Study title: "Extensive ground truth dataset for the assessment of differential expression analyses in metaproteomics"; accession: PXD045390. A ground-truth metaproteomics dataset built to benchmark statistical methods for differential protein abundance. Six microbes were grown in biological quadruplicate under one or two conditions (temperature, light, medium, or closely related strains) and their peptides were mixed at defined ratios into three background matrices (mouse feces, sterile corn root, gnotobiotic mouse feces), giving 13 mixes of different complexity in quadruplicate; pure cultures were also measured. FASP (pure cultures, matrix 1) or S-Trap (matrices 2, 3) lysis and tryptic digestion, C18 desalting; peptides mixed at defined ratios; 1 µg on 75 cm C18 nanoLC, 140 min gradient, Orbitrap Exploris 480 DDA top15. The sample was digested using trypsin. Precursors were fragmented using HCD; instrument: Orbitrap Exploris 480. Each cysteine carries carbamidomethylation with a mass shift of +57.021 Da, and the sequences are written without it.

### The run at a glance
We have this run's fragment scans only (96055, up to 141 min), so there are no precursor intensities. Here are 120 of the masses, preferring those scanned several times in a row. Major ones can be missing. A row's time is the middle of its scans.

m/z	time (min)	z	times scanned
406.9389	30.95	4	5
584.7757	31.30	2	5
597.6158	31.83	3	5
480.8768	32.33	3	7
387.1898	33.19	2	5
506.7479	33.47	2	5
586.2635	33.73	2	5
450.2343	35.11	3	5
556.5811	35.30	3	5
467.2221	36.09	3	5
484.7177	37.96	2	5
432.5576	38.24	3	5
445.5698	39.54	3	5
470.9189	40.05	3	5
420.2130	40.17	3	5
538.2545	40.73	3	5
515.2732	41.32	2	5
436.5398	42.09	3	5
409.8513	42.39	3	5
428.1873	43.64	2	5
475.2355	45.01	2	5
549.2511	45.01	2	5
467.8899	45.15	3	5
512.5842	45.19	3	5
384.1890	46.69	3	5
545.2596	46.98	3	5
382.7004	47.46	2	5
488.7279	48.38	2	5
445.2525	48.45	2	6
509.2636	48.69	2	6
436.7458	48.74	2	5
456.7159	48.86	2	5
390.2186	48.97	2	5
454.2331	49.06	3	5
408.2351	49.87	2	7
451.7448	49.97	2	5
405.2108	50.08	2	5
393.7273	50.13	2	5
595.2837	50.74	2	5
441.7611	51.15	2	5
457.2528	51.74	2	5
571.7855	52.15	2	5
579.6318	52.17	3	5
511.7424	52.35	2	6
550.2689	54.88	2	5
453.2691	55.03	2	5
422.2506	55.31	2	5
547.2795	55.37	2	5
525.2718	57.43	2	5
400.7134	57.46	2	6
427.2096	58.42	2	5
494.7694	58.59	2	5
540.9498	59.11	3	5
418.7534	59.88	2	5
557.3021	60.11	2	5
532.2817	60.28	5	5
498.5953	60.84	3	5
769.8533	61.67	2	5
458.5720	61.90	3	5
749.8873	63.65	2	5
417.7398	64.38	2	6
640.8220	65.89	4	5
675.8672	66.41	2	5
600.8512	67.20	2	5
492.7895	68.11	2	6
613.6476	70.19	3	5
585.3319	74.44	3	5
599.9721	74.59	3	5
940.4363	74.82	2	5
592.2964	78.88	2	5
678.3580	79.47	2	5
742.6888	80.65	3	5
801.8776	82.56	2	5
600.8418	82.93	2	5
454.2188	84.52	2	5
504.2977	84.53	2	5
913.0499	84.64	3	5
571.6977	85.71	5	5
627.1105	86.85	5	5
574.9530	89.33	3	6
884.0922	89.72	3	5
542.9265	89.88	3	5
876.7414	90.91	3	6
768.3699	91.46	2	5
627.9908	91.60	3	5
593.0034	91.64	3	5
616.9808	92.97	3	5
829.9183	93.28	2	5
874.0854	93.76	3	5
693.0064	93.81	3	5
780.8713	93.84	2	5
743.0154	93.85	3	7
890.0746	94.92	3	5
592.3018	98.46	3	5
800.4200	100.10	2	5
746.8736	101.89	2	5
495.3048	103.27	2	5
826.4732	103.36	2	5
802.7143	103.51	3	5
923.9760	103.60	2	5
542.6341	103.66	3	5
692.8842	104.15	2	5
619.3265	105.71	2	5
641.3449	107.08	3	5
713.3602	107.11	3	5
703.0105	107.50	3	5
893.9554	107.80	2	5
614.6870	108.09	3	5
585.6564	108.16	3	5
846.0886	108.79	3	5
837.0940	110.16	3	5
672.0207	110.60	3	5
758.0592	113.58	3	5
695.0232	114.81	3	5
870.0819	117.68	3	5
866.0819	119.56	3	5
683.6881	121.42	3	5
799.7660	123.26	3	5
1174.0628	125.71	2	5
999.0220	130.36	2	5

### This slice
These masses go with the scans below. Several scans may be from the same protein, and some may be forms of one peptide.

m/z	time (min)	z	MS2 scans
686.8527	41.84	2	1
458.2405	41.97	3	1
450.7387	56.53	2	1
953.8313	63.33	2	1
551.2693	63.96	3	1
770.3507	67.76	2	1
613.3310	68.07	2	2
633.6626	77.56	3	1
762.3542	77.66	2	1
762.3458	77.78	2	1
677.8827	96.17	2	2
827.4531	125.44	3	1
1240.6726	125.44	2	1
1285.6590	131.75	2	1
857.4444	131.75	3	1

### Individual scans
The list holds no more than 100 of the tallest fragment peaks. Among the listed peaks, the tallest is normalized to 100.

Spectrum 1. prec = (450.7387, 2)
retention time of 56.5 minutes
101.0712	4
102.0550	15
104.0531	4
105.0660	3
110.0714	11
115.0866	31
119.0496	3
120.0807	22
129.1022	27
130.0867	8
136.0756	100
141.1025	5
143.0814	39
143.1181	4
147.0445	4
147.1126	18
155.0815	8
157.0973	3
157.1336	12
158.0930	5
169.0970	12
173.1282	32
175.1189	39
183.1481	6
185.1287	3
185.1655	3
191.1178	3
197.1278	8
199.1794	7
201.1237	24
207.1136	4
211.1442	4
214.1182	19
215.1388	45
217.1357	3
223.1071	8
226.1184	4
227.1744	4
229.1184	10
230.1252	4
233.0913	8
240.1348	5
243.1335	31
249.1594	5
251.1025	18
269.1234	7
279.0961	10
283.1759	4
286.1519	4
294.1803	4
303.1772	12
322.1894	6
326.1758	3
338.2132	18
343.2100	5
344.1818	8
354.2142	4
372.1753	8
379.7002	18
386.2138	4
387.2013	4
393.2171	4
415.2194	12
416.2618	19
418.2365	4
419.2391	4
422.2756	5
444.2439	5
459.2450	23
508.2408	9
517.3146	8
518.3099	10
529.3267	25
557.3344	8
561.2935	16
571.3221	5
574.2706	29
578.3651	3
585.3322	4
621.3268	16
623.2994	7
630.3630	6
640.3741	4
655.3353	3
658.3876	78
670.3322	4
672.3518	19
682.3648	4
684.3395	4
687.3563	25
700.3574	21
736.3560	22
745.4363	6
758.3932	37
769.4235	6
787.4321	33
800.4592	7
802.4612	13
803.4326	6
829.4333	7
What each peak is: y1 = 175.1189 | y2 = 322.1894 | y3 = 459.2450 | y4 = 574.2706 | y5 = 687.3563 | y5^2 = 344.1818 | y6 = 758.3932 | y6^2 = 379.7002 | y7 = 829.4333 | y7^2 = 415.2194 | b2 = 143.0814 | b3 = 214.1182 | y1-NH3 = 158.0930 | y5-NH3 = 670.3322 | a2 = 115.0866 | immonium H = 110.0714 | immonium F = 120.0807
Peptide candidates:
  AAALDHFR, 0.99
Protein: FtsJ cell division/haemolysin-like protein (RL0970, Q1MKN7, Rhizobium johnstonii)

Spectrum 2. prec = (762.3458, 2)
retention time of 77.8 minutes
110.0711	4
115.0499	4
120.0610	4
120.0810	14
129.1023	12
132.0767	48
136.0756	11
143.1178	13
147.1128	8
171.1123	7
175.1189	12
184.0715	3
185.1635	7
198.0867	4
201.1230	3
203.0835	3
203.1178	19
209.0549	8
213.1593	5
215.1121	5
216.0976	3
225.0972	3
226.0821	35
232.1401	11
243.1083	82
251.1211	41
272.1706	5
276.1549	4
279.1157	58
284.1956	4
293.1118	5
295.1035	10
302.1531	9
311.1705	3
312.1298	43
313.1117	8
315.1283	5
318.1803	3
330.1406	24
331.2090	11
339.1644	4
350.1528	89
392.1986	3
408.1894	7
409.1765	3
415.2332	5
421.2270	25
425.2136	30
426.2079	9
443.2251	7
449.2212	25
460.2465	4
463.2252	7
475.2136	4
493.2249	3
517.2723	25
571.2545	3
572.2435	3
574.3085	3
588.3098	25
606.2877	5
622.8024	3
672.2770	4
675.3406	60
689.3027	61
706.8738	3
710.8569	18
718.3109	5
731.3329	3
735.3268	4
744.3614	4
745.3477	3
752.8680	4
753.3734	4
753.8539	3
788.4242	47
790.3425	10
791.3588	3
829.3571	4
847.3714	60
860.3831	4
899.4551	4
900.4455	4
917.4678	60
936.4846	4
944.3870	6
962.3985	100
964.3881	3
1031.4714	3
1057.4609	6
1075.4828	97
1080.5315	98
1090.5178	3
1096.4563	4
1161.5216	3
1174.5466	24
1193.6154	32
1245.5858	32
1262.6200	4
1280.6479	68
What each peak is: y1 = 175.1189 | y5 = 689.3027 | y6 = 790.3425 | y7 = 847.3714 | y8 = 962.3985 | y9 = 1075.4828 | y10 = 1174.5466 | y11 = 1245.5858 | b2 = 279.1157 | b3 = 350.1528 | b4 = 449.2212 | y5-NH3 = 672.2770 | y7-H2O = 829.3571 | y8-H2O = 944.3870 | a2 = 251.1211 | a4 = 421.2270 | AVI internal = 284.1956 | MAV internal = 302.1531 | immonium F = 120.0810
Peptide candidates:
  FMAVIDGTPECQR, 0.90
Protein: Universal stress protein (RL0401, Q1MMB0, Rhizobium johnstonii)
Probable second peptide in the scan: NQSLYELSAGEVGR (2+), giving y2 = 232.1401 | b2 = 243.1083 | b3 = 330.1406 | y3 = 331.2090 | b4 = 443.2251 | y5 = 517.2723 | y6 = 588.3098 | b5 = 606.2877 | y7 = 675.3406 | b6 = 735.3268 | y8 = 788.4242 | y9 = 917.4678 | y10 = 1080.5315 | y11 = 1193.6154 | y12 = 1280.6479

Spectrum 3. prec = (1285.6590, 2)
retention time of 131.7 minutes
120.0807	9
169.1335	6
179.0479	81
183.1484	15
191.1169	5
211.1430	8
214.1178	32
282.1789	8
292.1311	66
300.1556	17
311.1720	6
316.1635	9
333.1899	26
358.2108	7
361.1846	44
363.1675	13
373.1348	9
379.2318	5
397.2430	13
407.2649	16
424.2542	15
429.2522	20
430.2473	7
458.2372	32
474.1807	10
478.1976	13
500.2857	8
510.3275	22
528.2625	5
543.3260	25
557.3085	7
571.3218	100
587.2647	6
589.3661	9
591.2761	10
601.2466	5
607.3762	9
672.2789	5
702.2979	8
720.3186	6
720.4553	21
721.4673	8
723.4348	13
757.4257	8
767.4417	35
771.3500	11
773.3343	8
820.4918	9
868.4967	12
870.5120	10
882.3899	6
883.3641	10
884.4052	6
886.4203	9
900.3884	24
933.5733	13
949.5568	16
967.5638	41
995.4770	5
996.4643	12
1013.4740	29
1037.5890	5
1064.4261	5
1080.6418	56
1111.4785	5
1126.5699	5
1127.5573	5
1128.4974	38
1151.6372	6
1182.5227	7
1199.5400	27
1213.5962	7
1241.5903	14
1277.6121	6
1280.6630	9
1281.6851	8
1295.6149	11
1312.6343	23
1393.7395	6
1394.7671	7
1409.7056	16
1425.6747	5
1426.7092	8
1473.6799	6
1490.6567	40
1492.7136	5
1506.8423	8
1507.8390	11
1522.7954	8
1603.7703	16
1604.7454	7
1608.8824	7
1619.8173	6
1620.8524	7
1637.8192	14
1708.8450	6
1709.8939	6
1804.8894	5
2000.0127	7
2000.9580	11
What each peak is: y1 = 179.0479 | y2 = 292.1311 | y3 = 363.1675 | y4 = 478.1976 | y5 = 591.2761 | y6 = 720.3186 | y13 = 1490.6567 | y14 = 1603.7703 | b3 = 214.1178 | b4 = 361.1846 | b5 = 458.2372 | b6 = 571.3218 | b8 = 767.4417 | b9 = 868.4967 | b10 = 967.5638 | b11 = 1080.6418 | b15 = 1506.8423 | b10-H2O = 949.5568 | a4 = 333.1899 | a6 = 543.3260 | PI-CO internal = 183.1484 | PI internal = 211.1430 | IDA internal = 300.1556 | AFP internal = 316.1635 | FPI internal = 358.2108 | NEE internal = 373.1348 | PVTV internal = 397.2430 | PIPV internal = 407.2649 | TNEE internal = 474.1807 | PVTVL internal = 510.3275 | PDTLT internal = 528.2625 | PIPVTV internal = 607.3762 | immonium F = 120.0807 | b15+i = 1507.8390
Peptide candidates:
  AAAFPIPVTVLPDTLTNEEIDALC, 0.99
Protein: Universal stress protein (RL0401, Q1MMB0, Rhizobium johnstonii)

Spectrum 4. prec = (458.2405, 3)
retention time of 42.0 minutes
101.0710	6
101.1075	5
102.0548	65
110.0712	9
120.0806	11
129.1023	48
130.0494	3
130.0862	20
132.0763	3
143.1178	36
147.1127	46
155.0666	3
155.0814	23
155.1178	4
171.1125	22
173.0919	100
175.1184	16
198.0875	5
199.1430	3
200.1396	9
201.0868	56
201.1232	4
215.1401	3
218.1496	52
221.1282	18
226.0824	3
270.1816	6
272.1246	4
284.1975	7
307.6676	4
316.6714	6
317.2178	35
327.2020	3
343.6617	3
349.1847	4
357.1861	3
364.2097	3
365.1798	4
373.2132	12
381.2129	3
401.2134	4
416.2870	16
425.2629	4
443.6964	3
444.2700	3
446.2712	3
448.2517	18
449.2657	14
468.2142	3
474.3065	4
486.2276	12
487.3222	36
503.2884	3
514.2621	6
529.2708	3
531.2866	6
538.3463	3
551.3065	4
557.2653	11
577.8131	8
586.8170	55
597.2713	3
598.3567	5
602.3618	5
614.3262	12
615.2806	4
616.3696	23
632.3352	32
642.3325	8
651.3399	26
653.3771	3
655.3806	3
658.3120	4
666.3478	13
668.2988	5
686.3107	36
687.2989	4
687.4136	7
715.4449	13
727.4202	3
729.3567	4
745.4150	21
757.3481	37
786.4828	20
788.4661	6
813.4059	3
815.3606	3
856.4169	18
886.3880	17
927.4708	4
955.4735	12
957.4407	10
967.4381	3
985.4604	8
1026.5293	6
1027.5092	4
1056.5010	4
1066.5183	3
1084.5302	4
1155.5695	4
What each peak is: y1 = 147.1127 | y2 = 218.1496 | y3 = 317.2178 | y4 = 416.2870 | y5 = 487.3222 | y6 = 616.3696 | y7 = 687.4136 | y10^2 = 551.3065 | y11^2 = 586.8170 | y12^2 = 651.3399 | b2 = 201.0868 | b3 = 272.1246 | b5 = 557.2653 | b6 = 686.3107 | b6^2 = 343.6617 | b7 = 757.3481 | b8 = 886.3880 | b8^2 = 443.6964 | b9 = 957.4407 | b10 = 1056.5010 | b11 = 1155.5695 | y1-H2O = 129.1023 | y1-NH3 = 130.0862 | y2-H2O = 200.1396 | y2-NH3 = 201.1232 | y6-H2O = 598.3567 | y9-H2O = 927.4708 | y11-H2O^2 = 577.8131 | y12-H2O^2 = 642.3325 | b6-H2O = 668.2988 | a2 = 173.0919 | a5 = 529.2708 | a6 = 658.3120 | a7 = 729.3567 | AV-CO internal = 143.1178 | AV internal = 171.1125 | VV internal = 199.1430 | AVV internal = 270.1816 | EAR internal = 357.1861 | EARE internal = 486.2276 | immonium K = 101.1075 | immonium E = 102.0548
Peptide candidates:
  AEAREEAEAVVAK, 0.99
Protein: Universal stress protein (RL0401, Q1MMB0, Rhizobium johnstonii)

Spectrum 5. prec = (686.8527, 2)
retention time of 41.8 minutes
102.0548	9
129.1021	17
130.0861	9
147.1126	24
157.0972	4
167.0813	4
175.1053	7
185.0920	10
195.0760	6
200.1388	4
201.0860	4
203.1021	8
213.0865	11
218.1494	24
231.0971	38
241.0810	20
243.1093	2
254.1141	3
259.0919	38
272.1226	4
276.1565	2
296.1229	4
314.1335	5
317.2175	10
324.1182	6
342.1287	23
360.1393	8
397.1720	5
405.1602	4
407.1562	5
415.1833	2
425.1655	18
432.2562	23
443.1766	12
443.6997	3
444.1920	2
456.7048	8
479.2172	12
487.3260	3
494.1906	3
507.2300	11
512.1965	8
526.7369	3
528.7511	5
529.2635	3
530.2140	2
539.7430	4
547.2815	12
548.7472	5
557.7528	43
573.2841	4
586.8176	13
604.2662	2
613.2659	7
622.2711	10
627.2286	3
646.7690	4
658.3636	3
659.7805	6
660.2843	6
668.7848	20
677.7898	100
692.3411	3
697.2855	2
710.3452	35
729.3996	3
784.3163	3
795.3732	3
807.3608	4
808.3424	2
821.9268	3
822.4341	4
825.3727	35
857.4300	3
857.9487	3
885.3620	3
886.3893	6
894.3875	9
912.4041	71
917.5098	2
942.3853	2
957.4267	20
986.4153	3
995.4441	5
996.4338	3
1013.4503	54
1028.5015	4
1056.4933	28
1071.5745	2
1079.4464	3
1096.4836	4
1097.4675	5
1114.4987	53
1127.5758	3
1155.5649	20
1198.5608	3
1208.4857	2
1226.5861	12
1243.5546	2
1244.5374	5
The same neutral mass as scan 4, in a different charge state and at about the same time. Recurring here: that scan's b9, b10, b11, y1, y2, y3, y5 and y11^2.
What each peak is: y1 = 147.1126 | y2 = 218.1494 | y3 = 317.2175 | y5 = 487.3260 | y11^2 = 586.8176 | b2 = 201.0860 | b3 = 272.1226 | b8 = 886.3893 | b8^2 = 443.6997 | b9 = 957.4267 | b9^2 = 479.2172 | b10 = 1056.4933 | b10^2 = 528.7511 | b11 = 1155.5649 | y1-H2O = 129.1021 | y1-NH3 = 130.0861 | y2-H2O = 200.1388 | b3-H2O = 254.1141 | a10 = 1028.5015 | a11 = 1127.5758 | immonium E = 102.0548
Peptide candidates:
  AEAREEAEAVVAK, 0.90
Protein: Universal stress protein (RL0401, Q1MMB0, Rhizobium johnstonii)

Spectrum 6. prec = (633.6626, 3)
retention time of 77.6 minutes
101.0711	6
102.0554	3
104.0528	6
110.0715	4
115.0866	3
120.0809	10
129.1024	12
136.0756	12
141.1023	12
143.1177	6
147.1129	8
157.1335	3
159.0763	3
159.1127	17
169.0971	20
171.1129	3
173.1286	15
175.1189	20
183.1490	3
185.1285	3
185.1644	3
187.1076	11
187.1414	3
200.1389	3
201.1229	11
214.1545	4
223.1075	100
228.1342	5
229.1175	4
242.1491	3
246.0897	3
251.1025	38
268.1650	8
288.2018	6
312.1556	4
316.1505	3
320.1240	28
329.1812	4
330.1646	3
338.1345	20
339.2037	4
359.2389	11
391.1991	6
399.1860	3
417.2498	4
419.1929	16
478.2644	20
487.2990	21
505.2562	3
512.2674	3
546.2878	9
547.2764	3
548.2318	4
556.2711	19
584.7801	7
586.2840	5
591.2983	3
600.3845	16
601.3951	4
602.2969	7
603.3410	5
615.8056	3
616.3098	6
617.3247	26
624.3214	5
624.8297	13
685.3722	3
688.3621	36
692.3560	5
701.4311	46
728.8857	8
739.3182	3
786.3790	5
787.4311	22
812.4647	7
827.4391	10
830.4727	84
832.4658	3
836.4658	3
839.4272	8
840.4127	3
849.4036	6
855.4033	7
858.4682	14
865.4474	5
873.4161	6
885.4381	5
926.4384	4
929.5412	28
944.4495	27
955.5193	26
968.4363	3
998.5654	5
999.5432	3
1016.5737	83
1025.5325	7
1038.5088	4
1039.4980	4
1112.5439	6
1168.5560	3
What each peak is: y1 = 175.1189 | y3 = 417.2498 | y4 = 546.2878 | y5 = 617.3247 | y6 = 688.3621 | y7 = 787.4311 | y8 = 858.4682 | y9 = 955.5193 | y9^2 = 478.2644 | y16^2 = 827.4391 | b3 = 246.0897 | b6 = 602.2969 | b8 = 786.3790 | b9 = 873.4161 | b10 = 944.4495 | b12 = 1112.5439 | b9-H2O = 855.4033 | b10-H2O = 926.4384 | AVA internal = 242.1491 | PAV internal = 268.1650 | APAV internal = 339.2037 | immonium E = 102.0554 | immonium M = 104.0528
Peptide candidates:
  GGMLKDPSSAPAVAAELER, 0.99
Protein: FtsJ cell division/haemolysin-like protein (RL0970, Q1MKN7, Rhizobium johnstonii)
Probable second peptide in the scan: SYSVETIQALR (2+), giving b2 = 251.1025 | y2 = 288.2018 | b3 = 338.1345 | y3 = 359.2389 | y4 = 487.2990 | y5 = 600.3845 | y6 = 701.4311 | y7 = 830.4727 | y8 = 929.5412 | y9 = 1016.5737

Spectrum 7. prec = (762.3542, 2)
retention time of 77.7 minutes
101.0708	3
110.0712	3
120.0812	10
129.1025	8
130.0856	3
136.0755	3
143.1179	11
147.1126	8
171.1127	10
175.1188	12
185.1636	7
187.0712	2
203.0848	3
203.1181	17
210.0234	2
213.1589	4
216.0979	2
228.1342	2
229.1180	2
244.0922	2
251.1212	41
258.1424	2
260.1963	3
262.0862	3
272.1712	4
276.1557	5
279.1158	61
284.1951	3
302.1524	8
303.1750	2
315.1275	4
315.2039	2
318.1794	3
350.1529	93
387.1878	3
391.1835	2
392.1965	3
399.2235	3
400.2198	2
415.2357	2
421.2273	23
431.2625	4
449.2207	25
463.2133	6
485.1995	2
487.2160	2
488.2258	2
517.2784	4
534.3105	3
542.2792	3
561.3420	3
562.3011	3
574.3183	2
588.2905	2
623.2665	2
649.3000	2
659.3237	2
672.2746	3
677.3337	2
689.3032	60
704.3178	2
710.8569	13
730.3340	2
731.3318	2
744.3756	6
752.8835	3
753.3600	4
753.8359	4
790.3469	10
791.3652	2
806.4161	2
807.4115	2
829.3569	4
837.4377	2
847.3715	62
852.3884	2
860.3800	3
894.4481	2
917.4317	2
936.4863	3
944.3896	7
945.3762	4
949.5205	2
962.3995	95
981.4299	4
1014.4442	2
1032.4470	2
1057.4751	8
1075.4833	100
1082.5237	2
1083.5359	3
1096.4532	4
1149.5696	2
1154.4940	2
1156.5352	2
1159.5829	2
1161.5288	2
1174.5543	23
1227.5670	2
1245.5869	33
Same precursor as scan 2 and at about the same time. The peaks in common include scan 2's y1, y5, y6, y7, y8, y9, y10 and y11.
What each peak is: y1 = 175.1188 | y2 = 303.1750 | y5 = 689.3032 | y6 = 790.3469 | y7 = 847.3715 | y8 = 962.3995 | y9 = 1075.4833 | y10 = 1174.5543 | y11 = 1245.5869 | b2 = 279.1158 | b3 = 350.1529 | b4 = 449.2207 | b5 = 562.3011 | b6 = 677.3337 | y5-NH3 = 672.2746 | y7-H2O = 829.3569 | y8-H2O = 944.3896 | y8-NH3 = 945.3762 | y9-H2O = 1057.4751 | y10-H2O = 1156.5352 | y11-H2O = 1227.5670 | b6-H2O = 659.3237 | a2 = 251.1212 | a4 = 421.2273 | a5 = 534.3105 | p-NH3^2 = 753.8359 | AV-CO internal = 143.1179 | AV internal = 171.1127 | VI-CO internal = 185.1636 | MA internal = 203.0848 | VI internal = 213.1589 | ID internal = 229.1180 | AVI internal = 284.1951 | MAV internal = 302.1524 | IDGT internal = 387.1878 | AVID internal = 399.2235 | MAVI internal = 415.2357 | immonium Q = 101.0708 | immonium F = 120.0812
Peptide candidates:
  FMAVIDGTPECQR, 0.99
Protein: Universal stress protein (RL0401, Q1MMB0, Rhizobium johnstonii)

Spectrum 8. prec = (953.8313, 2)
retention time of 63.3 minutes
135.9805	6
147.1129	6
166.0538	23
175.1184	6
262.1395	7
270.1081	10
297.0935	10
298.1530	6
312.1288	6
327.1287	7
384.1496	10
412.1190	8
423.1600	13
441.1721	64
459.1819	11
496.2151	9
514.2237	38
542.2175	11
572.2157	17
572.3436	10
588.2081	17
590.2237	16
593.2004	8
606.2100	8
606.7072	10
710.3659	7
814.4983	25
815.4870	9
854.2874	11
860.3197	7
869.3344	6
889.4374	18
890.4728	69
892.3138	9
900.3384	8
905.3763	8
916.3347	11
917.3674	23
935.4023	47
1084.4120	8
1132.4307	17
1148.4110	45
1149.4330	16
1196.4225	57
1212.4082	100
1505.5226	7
What each peak is: no assignments
Peptide candidates: unassigned

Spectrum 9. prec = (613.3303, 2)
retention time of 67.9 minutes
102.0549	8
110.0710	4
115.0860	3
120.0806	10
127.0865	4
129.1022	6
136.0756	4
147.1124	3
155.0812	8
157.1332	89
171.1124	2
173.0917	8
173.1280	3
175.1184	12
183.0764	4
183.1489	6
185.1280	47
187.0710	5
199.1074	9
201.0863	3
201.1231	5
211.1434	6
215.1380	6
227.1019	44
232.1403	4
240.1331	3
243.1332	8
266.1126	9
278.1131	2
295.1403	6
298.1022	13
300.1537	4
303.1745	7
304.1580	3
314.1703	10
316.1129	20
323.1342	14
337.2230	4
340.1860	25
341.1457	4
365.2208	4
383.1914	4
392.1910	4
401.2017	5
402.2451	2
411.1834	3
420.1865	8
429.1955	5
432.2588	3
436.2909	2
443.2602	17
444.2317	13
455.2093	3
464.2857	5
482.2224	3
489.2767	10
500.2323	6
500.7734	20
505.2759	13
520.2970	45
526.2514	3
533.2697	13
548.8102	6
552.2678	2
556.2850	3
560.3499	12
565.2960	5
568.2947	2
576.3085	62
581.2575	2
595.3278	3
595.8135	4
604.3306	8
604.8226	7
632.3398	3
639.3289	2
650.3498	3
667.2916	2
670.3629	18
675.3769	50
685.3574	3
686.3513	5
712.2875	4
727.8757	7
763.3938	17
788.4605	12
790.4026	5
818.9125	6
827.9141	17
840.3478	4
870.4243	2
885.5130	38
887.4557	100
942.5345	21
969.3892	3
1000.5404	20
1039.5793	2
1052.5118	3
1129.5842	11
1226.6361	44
What each peak is: y1 = 175.1184 | y2 = 232.1403 | y3 = 303.1745 | y4 = 402.2451 | y5 = 489.2767 | y6 = 576.3085 | y7 = 675.3769 | y8 = 788.4605 | y9 = 885.5130 | y9^2 = 443.2602 | y10 = 942.5345 | y11 = 1039.5793 | y11^2 = 520.2970 | y12^2 = 548.8102 | b2 = 187.0710 | b4 = 341.1457 | b7 = 650.3498 | b3-H2O = 266.1126 | b4-H2O = 323.1342 | b5-H2O = 420.1865 | b6-H2O = 533.2697 | b7-H2O = 632.3398 | a1 = 102.0549 | PGPLV internal = 464.2857
Peptide candidates:
  EGPGPLVSSVAGR, 0.99
Protein: Universal stress protein (RL0401, Q1MMB0, Rhizobium johnstonii)
Probable second peptide in the scan: ALEADLPELPDDKKER (3+), giving b2 = 185.1280 | b3 = 314.1703 | y3 = 432.2588 | b5 = 500.2323 | y4 = 560.3499 | y6 = 790.4026 | y7 = 887.4557 | y8 = 1000.5404 | y9 = 1129.5842 | y10 = 1226.6361

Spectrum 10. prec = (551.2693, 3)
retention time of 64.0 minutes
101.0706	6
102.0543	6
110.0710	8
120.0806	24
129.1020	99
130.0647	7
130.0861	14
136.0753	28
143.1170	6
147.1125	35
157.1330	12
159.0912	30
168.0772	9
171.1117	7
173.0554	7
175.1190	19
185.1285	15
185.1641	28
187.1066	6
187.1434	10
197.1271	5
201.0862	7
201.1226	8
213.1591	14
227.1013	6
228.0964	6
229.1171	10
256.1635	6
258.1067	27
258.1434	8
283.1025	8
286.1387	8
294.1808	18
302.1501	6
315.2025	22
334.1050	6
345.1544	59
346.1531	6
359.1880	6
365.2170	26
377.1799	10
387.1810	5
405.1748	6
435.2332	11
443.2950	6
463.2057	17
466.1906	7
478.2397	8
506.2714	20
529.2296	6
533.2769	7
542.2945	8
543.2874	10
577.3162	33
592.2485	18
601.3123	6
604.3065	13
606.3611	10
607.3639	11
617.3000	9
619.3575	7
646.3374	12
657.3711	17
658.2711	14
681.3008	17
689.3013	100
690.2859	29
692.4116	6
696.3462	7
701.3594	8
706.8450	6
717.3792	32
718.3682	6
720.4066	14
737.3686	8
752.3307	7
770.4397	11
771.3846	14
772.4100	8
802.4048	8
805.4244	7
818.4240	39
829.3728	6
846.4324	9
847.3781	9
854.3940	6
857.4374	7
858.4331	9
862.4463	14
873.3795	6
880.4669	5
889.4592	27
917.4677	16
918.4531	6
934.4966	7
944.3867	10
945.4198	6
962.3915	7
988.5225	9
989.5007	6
Against scan 7, the neutral mass is about 128.09 Da heavier. The peaks in common include scan 7's y1, y5, y7 and y8. Moved by the same mass: that scan's b3 to 478.2397 (b4 here), b4 to 577.3162 (b5 here), b6 to 805.4244 (b7 here).
What each peak is: y1 = 175.1190 | y3 = 463.2057 | y4 = 592.2485 | y5 = 689.3013 | y5^2 = 345.1544 | y7 = 847.3781 | y8 = 962.3915 | b4 = 478.2397 | b5 = 577.3162 | b7 = 805.4244 | b8 = 862.4463 | y8-H2O = 944.3867 | IDG internal = 286.1387 | MAV internal = 302.1501 | immonium Q = 101.0706 | immonium E = 102.0543 | immonium F = 120.0806
Peptide candidates:
  KFMAVIDGTPECQR, 0.99
Protein: Universal stress protein (RL0401, Q1MMB0, Rhizobium johnstonii)
Probable second peptide in the scan: KLQDGLDSWYKPAK (3+), giving y1 = 147.1125 | y3 = 315.2025 | y4 = 443.2950 | b5 = 542.2945 | y5 = 606.3611 | b8 = 857.4374

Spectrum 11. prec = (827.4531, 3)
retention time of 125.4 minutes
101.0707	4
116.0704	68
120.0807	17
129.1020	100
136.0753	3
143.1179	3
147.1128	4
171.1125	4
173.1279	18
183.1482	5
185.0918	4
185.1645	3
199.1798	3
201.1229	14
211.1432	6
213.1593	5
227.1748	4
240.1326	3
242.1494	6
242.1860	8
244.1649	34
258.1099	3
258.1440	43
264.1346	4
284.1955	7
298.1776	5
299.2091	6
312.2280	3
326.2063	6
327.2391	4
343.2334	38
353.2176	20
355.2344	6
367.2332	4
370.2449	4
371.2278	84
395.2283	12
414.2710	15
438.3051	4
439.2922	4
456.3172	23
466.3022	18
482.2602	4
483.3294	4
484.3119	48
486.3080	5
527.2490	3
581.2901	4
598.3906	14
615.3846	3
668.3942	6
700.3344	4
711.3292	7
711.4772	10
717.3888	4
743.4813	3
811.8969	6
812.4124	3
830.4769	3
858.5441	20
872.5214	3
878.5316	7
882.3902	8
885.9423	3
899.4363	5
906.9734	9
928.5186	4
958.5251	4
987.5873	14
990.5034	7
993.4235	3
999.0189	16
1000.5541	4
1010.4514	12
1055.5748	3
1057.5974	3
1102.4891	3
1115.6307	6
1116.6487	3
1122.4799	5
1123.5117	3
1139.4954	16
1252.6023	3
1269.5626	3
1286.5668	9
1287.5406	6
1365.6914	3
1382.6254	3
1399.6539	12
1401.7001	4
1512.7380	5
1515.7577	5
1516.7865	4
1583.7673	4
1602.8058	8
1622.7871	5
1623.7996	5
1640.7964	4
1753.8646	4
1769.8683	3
What each peak is: y1 = 116.0704 | y2 = 244.1649 | y4 = 414.2710 | y6 = 598.3906 | y7 = 711.4772 | y8 = 858.5441 | y9 = 987.5873 | y10 = 1115.6307 | y16 = 1602.8058 | y18^2 = 906.9734 | y20^2 = 999.0189 | b2 = 201.1229 | b3 = 258.1440 | b4 = 371.2278 | b5 = 484.3119 | b7 = 668.3942 | b9 = 878.5316 | b15 = 1365.6914 | b17 = 1622.7871 | b18 = 1769.8683 | y20-NH3^2 = 990.5034 | b3-H2O = 240.1326 | b4-H2O = 353.2176 | b5-H2O = 466.3022 | a2 = 173.1279 | a4 = 343.2334 | a5 = 456.3172 | LG-CO internal = 143.1179 | LG internal = 171.1125 | IP-CO internal = 183.1482 | PS internal = 185.0918 | LI-CO internal = 199.1798 | IP internal = 211.1432 | LI internal = 227.1748 | LAG internal = 242.1494 | LK internal = 242.1860 | QE internal = 258.1099 | LGL internal = 284.1955 | IPS internal = 298.1776 | GLK internal = 299.2091 | LLAG internal = 355.2344 | AGLK internal = 370.2449 | IPSP internal = 395.2283 | PSPIS internal = 482.2602 | immonium Q = 101.0707 | immonium F = 120.0807 | b17+i = 1623.7996
Peptide candidates:
  SLGLIPSPISGGDGNQEFLLAGLKP, 0.99
Protein: FtsJ cell division/haemolysin-like protein (RL0970, Q1MKN7, Rhizobium johnstonii)
Probable second peptide in the scan: VIVLDPVDSAAAASLVQLAQSQGVK (3+), giving y1 = 147.1128 | b2 = 213.1593 | b3 = 312.2280 | y7 = 717.3888 | y9 = 958.5251 | y10 = 1057.5974

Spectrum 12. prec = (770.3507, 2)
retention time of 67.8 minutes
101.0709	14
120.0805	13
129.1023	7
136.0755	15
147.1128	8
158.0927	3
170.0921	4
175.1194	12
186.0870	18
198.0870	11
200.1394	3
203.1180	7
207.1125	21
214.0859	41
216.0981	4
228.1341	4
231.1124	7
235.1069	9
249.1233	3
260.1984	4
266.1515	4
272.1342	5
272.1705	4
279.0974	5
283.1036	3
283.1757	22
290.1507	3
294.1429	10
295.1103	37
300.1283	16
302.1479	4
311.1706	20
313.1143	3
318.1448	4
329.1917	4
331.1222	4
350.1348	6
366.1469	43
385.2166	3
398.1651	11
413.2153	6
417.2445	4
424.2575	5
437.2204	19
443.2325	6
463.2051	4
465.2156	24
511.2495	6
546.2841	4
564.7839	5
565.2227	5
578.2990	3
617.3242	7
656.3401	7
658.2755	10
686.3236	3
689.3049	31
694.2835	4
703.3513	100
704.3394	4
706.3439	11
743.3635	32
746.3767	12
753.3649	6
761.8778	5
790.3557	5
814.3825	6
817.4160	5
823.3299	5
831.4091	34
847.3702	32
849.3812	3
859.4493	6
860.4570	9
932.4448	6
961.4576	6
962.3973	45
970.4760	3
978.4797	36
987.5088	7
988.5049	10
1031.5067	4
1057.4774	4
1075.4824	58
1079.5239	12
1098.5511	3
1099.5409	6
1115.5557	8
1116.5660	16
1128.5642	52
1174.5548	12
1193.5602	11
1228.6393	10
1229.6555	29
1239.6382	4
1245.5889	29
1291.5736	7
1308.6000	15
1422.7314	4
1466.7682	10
Relative to scan 7, this peptide measures about 15.99 Da heavier. The peaks in common include scan 7's y1, y5, y6, y7, y8, y9, y10 and y11. Moved by the same mass: that scan's b2 to 295.1103, b3 to 366.1469, b4 to 465.2156, b5 to 578.2990.
What each peak is: y1 = 175.1194 | y3 = 463.2051 | y5 = 689.3049 | y6 = 790.3557 | y7 = 847.3702 | y8 = 962.3973 | y9 = 1075.4824 | y10 = 1174.5548 | y11 = 1245.5889 | b2 = 295.1103 | b3 = 366.1469 | b4 = 465.2156 | b5 = 578.2990 | y1-NH3 = 158.0927 | y9-H2O = 1057.4774 | b2-CH4SO = 231.1124 | b3-CH4SO = 302.1479 | a4 = 437.2204 | M[Oxidation]AV internal = 318.1448 | immonium Q = 101.0709 | immonium F = 120.0805
Peptide candidates:
  FM[Oxidation]AVIDGTPECQR, 0.99
Protein: Universal stress protein (RL0401, Q1MMB0, Rhizobium johnstonii)

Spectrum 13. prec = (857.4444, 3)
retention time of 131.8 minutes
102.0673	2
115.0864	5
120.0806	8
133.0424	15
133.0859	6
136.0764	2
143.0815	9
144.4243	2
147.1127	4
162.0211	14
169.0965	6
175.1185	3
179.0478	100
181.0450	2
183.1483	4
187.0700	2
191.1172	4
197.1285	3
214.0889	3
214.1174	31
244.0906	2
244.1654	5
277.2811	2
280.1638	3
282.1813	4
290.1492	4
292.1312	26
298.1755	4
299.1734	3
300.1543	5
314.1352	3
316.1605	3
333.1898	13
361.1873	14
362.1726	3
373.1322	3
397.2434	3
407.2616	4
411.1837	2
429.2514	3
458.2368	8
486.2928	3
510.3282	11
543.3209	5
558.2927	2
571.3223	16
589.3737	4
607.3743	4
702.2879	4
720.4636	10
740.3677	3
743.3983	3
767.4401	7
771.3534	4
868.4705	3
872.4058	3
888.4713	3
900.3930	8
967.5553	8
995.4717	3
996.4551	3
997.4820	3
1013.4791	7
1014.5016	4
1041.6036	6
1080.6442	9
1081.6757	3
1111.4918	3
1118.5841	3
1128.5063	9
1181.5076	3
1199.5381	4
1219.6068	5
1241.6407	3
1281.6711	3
The same neutral mass as scan 3, in a different charge state and at about the same time. Recurring here: that scan's b4, b5, b6, b8, b10, b11, y1 and y2.
What each peak is: y1 = 179.0478 | y2 = 292.1312 | b2 = 143.0815 | b3 = 214.1174 | b4 = 361.1873 | b5 = 458.2368 | b6 = 571.3223 | b8 = 767.4401 | b10 = 967.5553 | b11 = 1080.6442 | a2 = 115.0864 | a4 = 333.1898 | DA internal = 187.0700 | PV internal = 197.1285 | NE internal = 244.0906 | PVT-H2O internal = 280.1638 | AAF internal = 290.1492 | PVT internal = 298.1755 | IDA internal = 300.1543 | PDT internal = 314.1352 | NEE internal = 373.1322 | PVTV internal = 397.2434 | PIPV internal = 407.2616 | PVTVL internal = 510.3282 | PIPVTV internal = 607.3743 | immonium F = 120.0806 | immonium C(cam) = 133.0424
Peptide candidates:
  AAAFPIPVTVLPDTLTNEEIDALC, 0.90
Protein: Universal stress protein (RL0401, Q1MMB0, Rhizobium johnstonii)

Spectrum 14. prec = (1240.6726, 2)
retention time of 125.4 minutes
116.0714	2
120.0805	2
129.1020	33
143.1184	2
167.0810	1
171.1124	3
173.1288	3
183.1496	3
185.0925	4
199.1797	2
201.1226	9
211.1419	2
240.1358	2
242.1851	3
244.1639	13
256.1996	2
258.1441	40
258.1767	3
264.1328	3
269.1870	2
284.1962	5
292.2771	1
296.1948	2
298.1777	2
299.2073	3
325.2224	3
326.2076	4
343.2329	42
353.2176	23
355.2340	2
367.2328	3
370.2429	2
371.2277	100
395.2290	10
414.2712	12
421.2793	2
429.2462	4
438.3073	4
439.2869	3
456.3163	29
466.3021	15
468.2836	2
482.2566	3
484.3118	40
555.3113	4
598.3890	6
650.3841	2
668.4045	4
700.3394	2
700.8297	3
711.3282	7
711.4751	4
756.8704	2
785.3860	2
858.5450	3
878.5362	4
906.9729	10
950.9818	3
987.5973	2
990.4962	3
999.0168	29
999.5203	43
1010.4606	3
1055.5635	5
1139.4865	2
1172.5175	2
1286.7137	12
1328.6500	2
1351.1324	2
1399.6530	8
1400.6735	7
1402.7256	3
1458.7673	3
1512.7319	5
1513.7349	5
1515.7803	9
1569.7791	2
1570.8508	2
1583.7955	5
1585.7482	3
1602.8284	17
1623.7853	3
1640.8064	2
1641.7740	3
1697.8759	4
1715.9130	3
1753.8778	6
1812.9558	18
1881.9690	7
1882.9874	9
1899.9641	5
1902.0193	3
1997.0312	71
The same neutral mass as scan 11, at another charge and at about the same time. Shared peaks include that scan's y4, y6, y7, y8, y9, y16, y18^2 and y20^2.
What each peak is: y1 = 116.0714 | y2 = 244.1639 | y4 = 414.2712 | y6 = 598.3890 | y7 = 711.4751 | y8 = 858.5450 | y9 = 987.5973 | y12 = 1286.7137 | y14 = 1458.7673 | y15 = 1515.7803 | y16 = 1602.8284 | y17 = 1715.9130 | y18 = 1812.9558 | y18^2 = 906.9729 | y19 = 1899.9641 | y20 = 1997.0312 | y20^2 = 999.0168 | y21^2 = 1055.5635 | b2 = 201.1226 | b3 = 258.1441 | b4 = 371.2277 | b5 = 484.3118 | b7 = 668.4045 | b9 = 878.5362 | b19 = 1882.9874 | y5-NH3 = 468.2836 | y17-H2O = 1697.8759 | y19-H2O = 1881.9690 | y20-NH3^2 = 990.4962 | b3-H2O = 240.1358 | b4-H2O = 353.2176 | b5-H2O = 466.3021 | b7-H2O = 650.3841 | a2 = 173.1288 | a4 = 343.2329 | a5 = 456.3163 | LG-CO internal = 143.1184 | PS-H2O internal = 167.0810 | LG internal = 171.1124 | IP-CO internal = 183.1496 | PS internal = 185.0925 | IP internal = 211.1419 | LK internal = 242.1851 | LGL internal = 284.1962 | IPS internal = 298.1777 | GLK internal = 299.2073 | LLAG internal = 355.2340 | AGLK internal = 370.2429 | IPSP internal = 395.2290 | immonium F = 120.0805 | y20^2+i = 999.5203
Peptide candidates:
  SLGLIPSPISGGDGNQEFLLAGLKP, 0.99
Protein: FtsJ cell division/haemolysin-like protein (RL0970, Q1MKN7, Rhizobium johnstonii)

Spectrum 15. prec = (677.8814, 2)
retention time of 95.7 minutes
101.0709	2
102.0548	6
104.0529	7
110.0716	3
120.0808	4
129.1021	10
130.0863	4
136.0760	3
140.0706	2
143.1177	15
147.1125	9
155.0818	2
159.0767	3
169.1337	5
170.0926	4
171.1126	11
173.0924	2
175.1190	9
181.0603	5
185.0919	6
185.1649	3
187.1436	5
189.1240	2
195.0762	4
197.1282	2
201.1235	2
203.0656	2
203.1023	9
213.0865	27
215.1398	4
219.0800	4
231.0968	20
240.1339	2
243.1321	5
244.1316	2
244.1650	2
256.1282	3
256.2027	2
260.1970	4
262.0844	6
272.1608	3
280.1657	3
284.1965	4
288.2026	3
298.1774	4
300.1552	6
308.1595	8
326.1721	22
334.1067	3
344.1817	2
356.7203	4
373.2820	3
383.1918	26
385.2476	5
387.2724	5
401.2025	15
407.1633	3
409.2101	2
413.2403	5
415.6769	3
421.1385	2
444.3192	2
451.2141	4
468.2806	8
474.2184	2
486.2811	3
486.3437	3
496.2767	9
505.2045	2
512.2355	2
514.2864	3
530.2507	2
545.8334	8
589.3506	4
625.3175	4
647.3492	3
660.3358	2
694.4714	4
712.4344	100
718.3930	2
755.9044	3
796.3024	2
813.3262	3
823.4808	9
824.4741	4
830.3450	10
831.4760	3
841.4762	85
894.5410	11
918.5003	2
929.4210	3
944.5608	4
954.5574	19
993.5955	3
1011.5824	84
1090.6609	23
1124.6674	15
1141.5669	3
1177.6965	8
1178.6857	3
What each peak is: y1 = 175.1190 | y2 = 288.2026 | y3 = 387.2724 | y4 = 486.3437 | y6 = 712.4344 | y6^2 = 356.7203 | y7 = 841.4762 | y8 = 954.5574 | y9 = 1011.5824 | y10 = 1124.6674 | b2 = 231.0968 | b3 = 344.1817 | b4 = 401.2025 | b5 = 514.2864 | b2-H2O = 213.0865 | b3-H2O = 326.1721 | b4-H2O = 383.1918 | b5-H2O = 496.2767 | b6-H2O = 625.3175 | a1 = 102.0548 | a2 = 203.1023 | IG-CO internal = 143.1177 | IG internal = 171.1126 | TI-CO internal = 187.1436 | TI-H2O internal = 197.1282 | TI internal = 215.1398 | IE internal = 243.1321 | TIG internal = 272.1608 | IGI internal = 284.1965 | GIE internal = 300.1552 | IGIE internal = 413.2403
Peptide candidates:
  ETIGIEPEVVIR, 0.99
Protein: Universal stress protein (RL0401, Q1MMB0, Rhizobium johnstonii)

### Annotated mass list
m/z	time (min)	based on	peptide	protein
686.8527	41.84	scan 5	AEAREEAEAVVAK	Universal stress protein (Q1MMB0)
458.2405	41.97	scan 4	AEAREEAEAVVAK	Universal stress protein (Q1MMB0)
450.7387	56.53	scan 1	AAALDHFR	FtsJ cell division/haemolysin-like protein (Q1MKN7)
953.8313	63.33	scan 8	unknown	-
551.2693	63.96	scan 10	KFMAVIDGTPECQR	Universal stress protein (Q1MMB0)
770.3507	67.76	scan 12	FM[Oxidation]AVIDGTPECQR	Universal stress protein (Q1MMB0)
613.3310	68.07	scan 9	EGPGPLVSSVAGR	Universal stress protein (Q1MMB0)
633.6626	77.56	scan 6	GGMLKDPSSAPAVAAELER	FtsJ cell division/haemolysin-like protein (Q1MKN7)
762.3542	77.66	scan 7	FMAVIDGTPECQR	Universal stress protein (Q1MMB0)
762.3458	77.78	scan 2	FMAVIDGTPECQR	Universal stress protein (Q1MMB0)
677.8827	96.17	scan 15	ETIGIEPEVVIR	Universal stress protein (Q1MMB0)
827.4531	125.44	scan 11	SLGLIPSPISGGDGNQEFLLAGLKP	FtsJ cell division/haemolysin-like protein (Q1MKN7)
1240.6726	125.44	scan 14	SLGLIPSPISGGDGNQEFLLAGLKP	FtsJ cell division/haemolysin-like protein (Q1MKN7)
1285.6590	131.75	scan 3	AAAFPIPVTVLPDTLTNEEIDALC	Universal stress protein (Q1MMB0)
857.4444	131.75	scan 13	AAAFPIPVTVLPDTLTNEEIDALC	Universal stress protein (Q1MMB0)

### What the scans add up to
- Scans 1, 6, 11 and 14: 3 peptides of FtsJ cell division/haemolysin-like protein (RL0970, Q1MKN7, Rhizobium johnstonii). These scans cover residues 72-79, 196-214 and 224-248 of its 248 residues.
- Scans 2, 3, 4, 5, 7, 9, 10, 12, 13 and 15: 6 peptides of Universal stress protein (RL0401, Q1MMB0, Rhizobium johnstonii). These scans cover residues 15-28, 67-79, 86-97 and 127-163 of its 163 residues.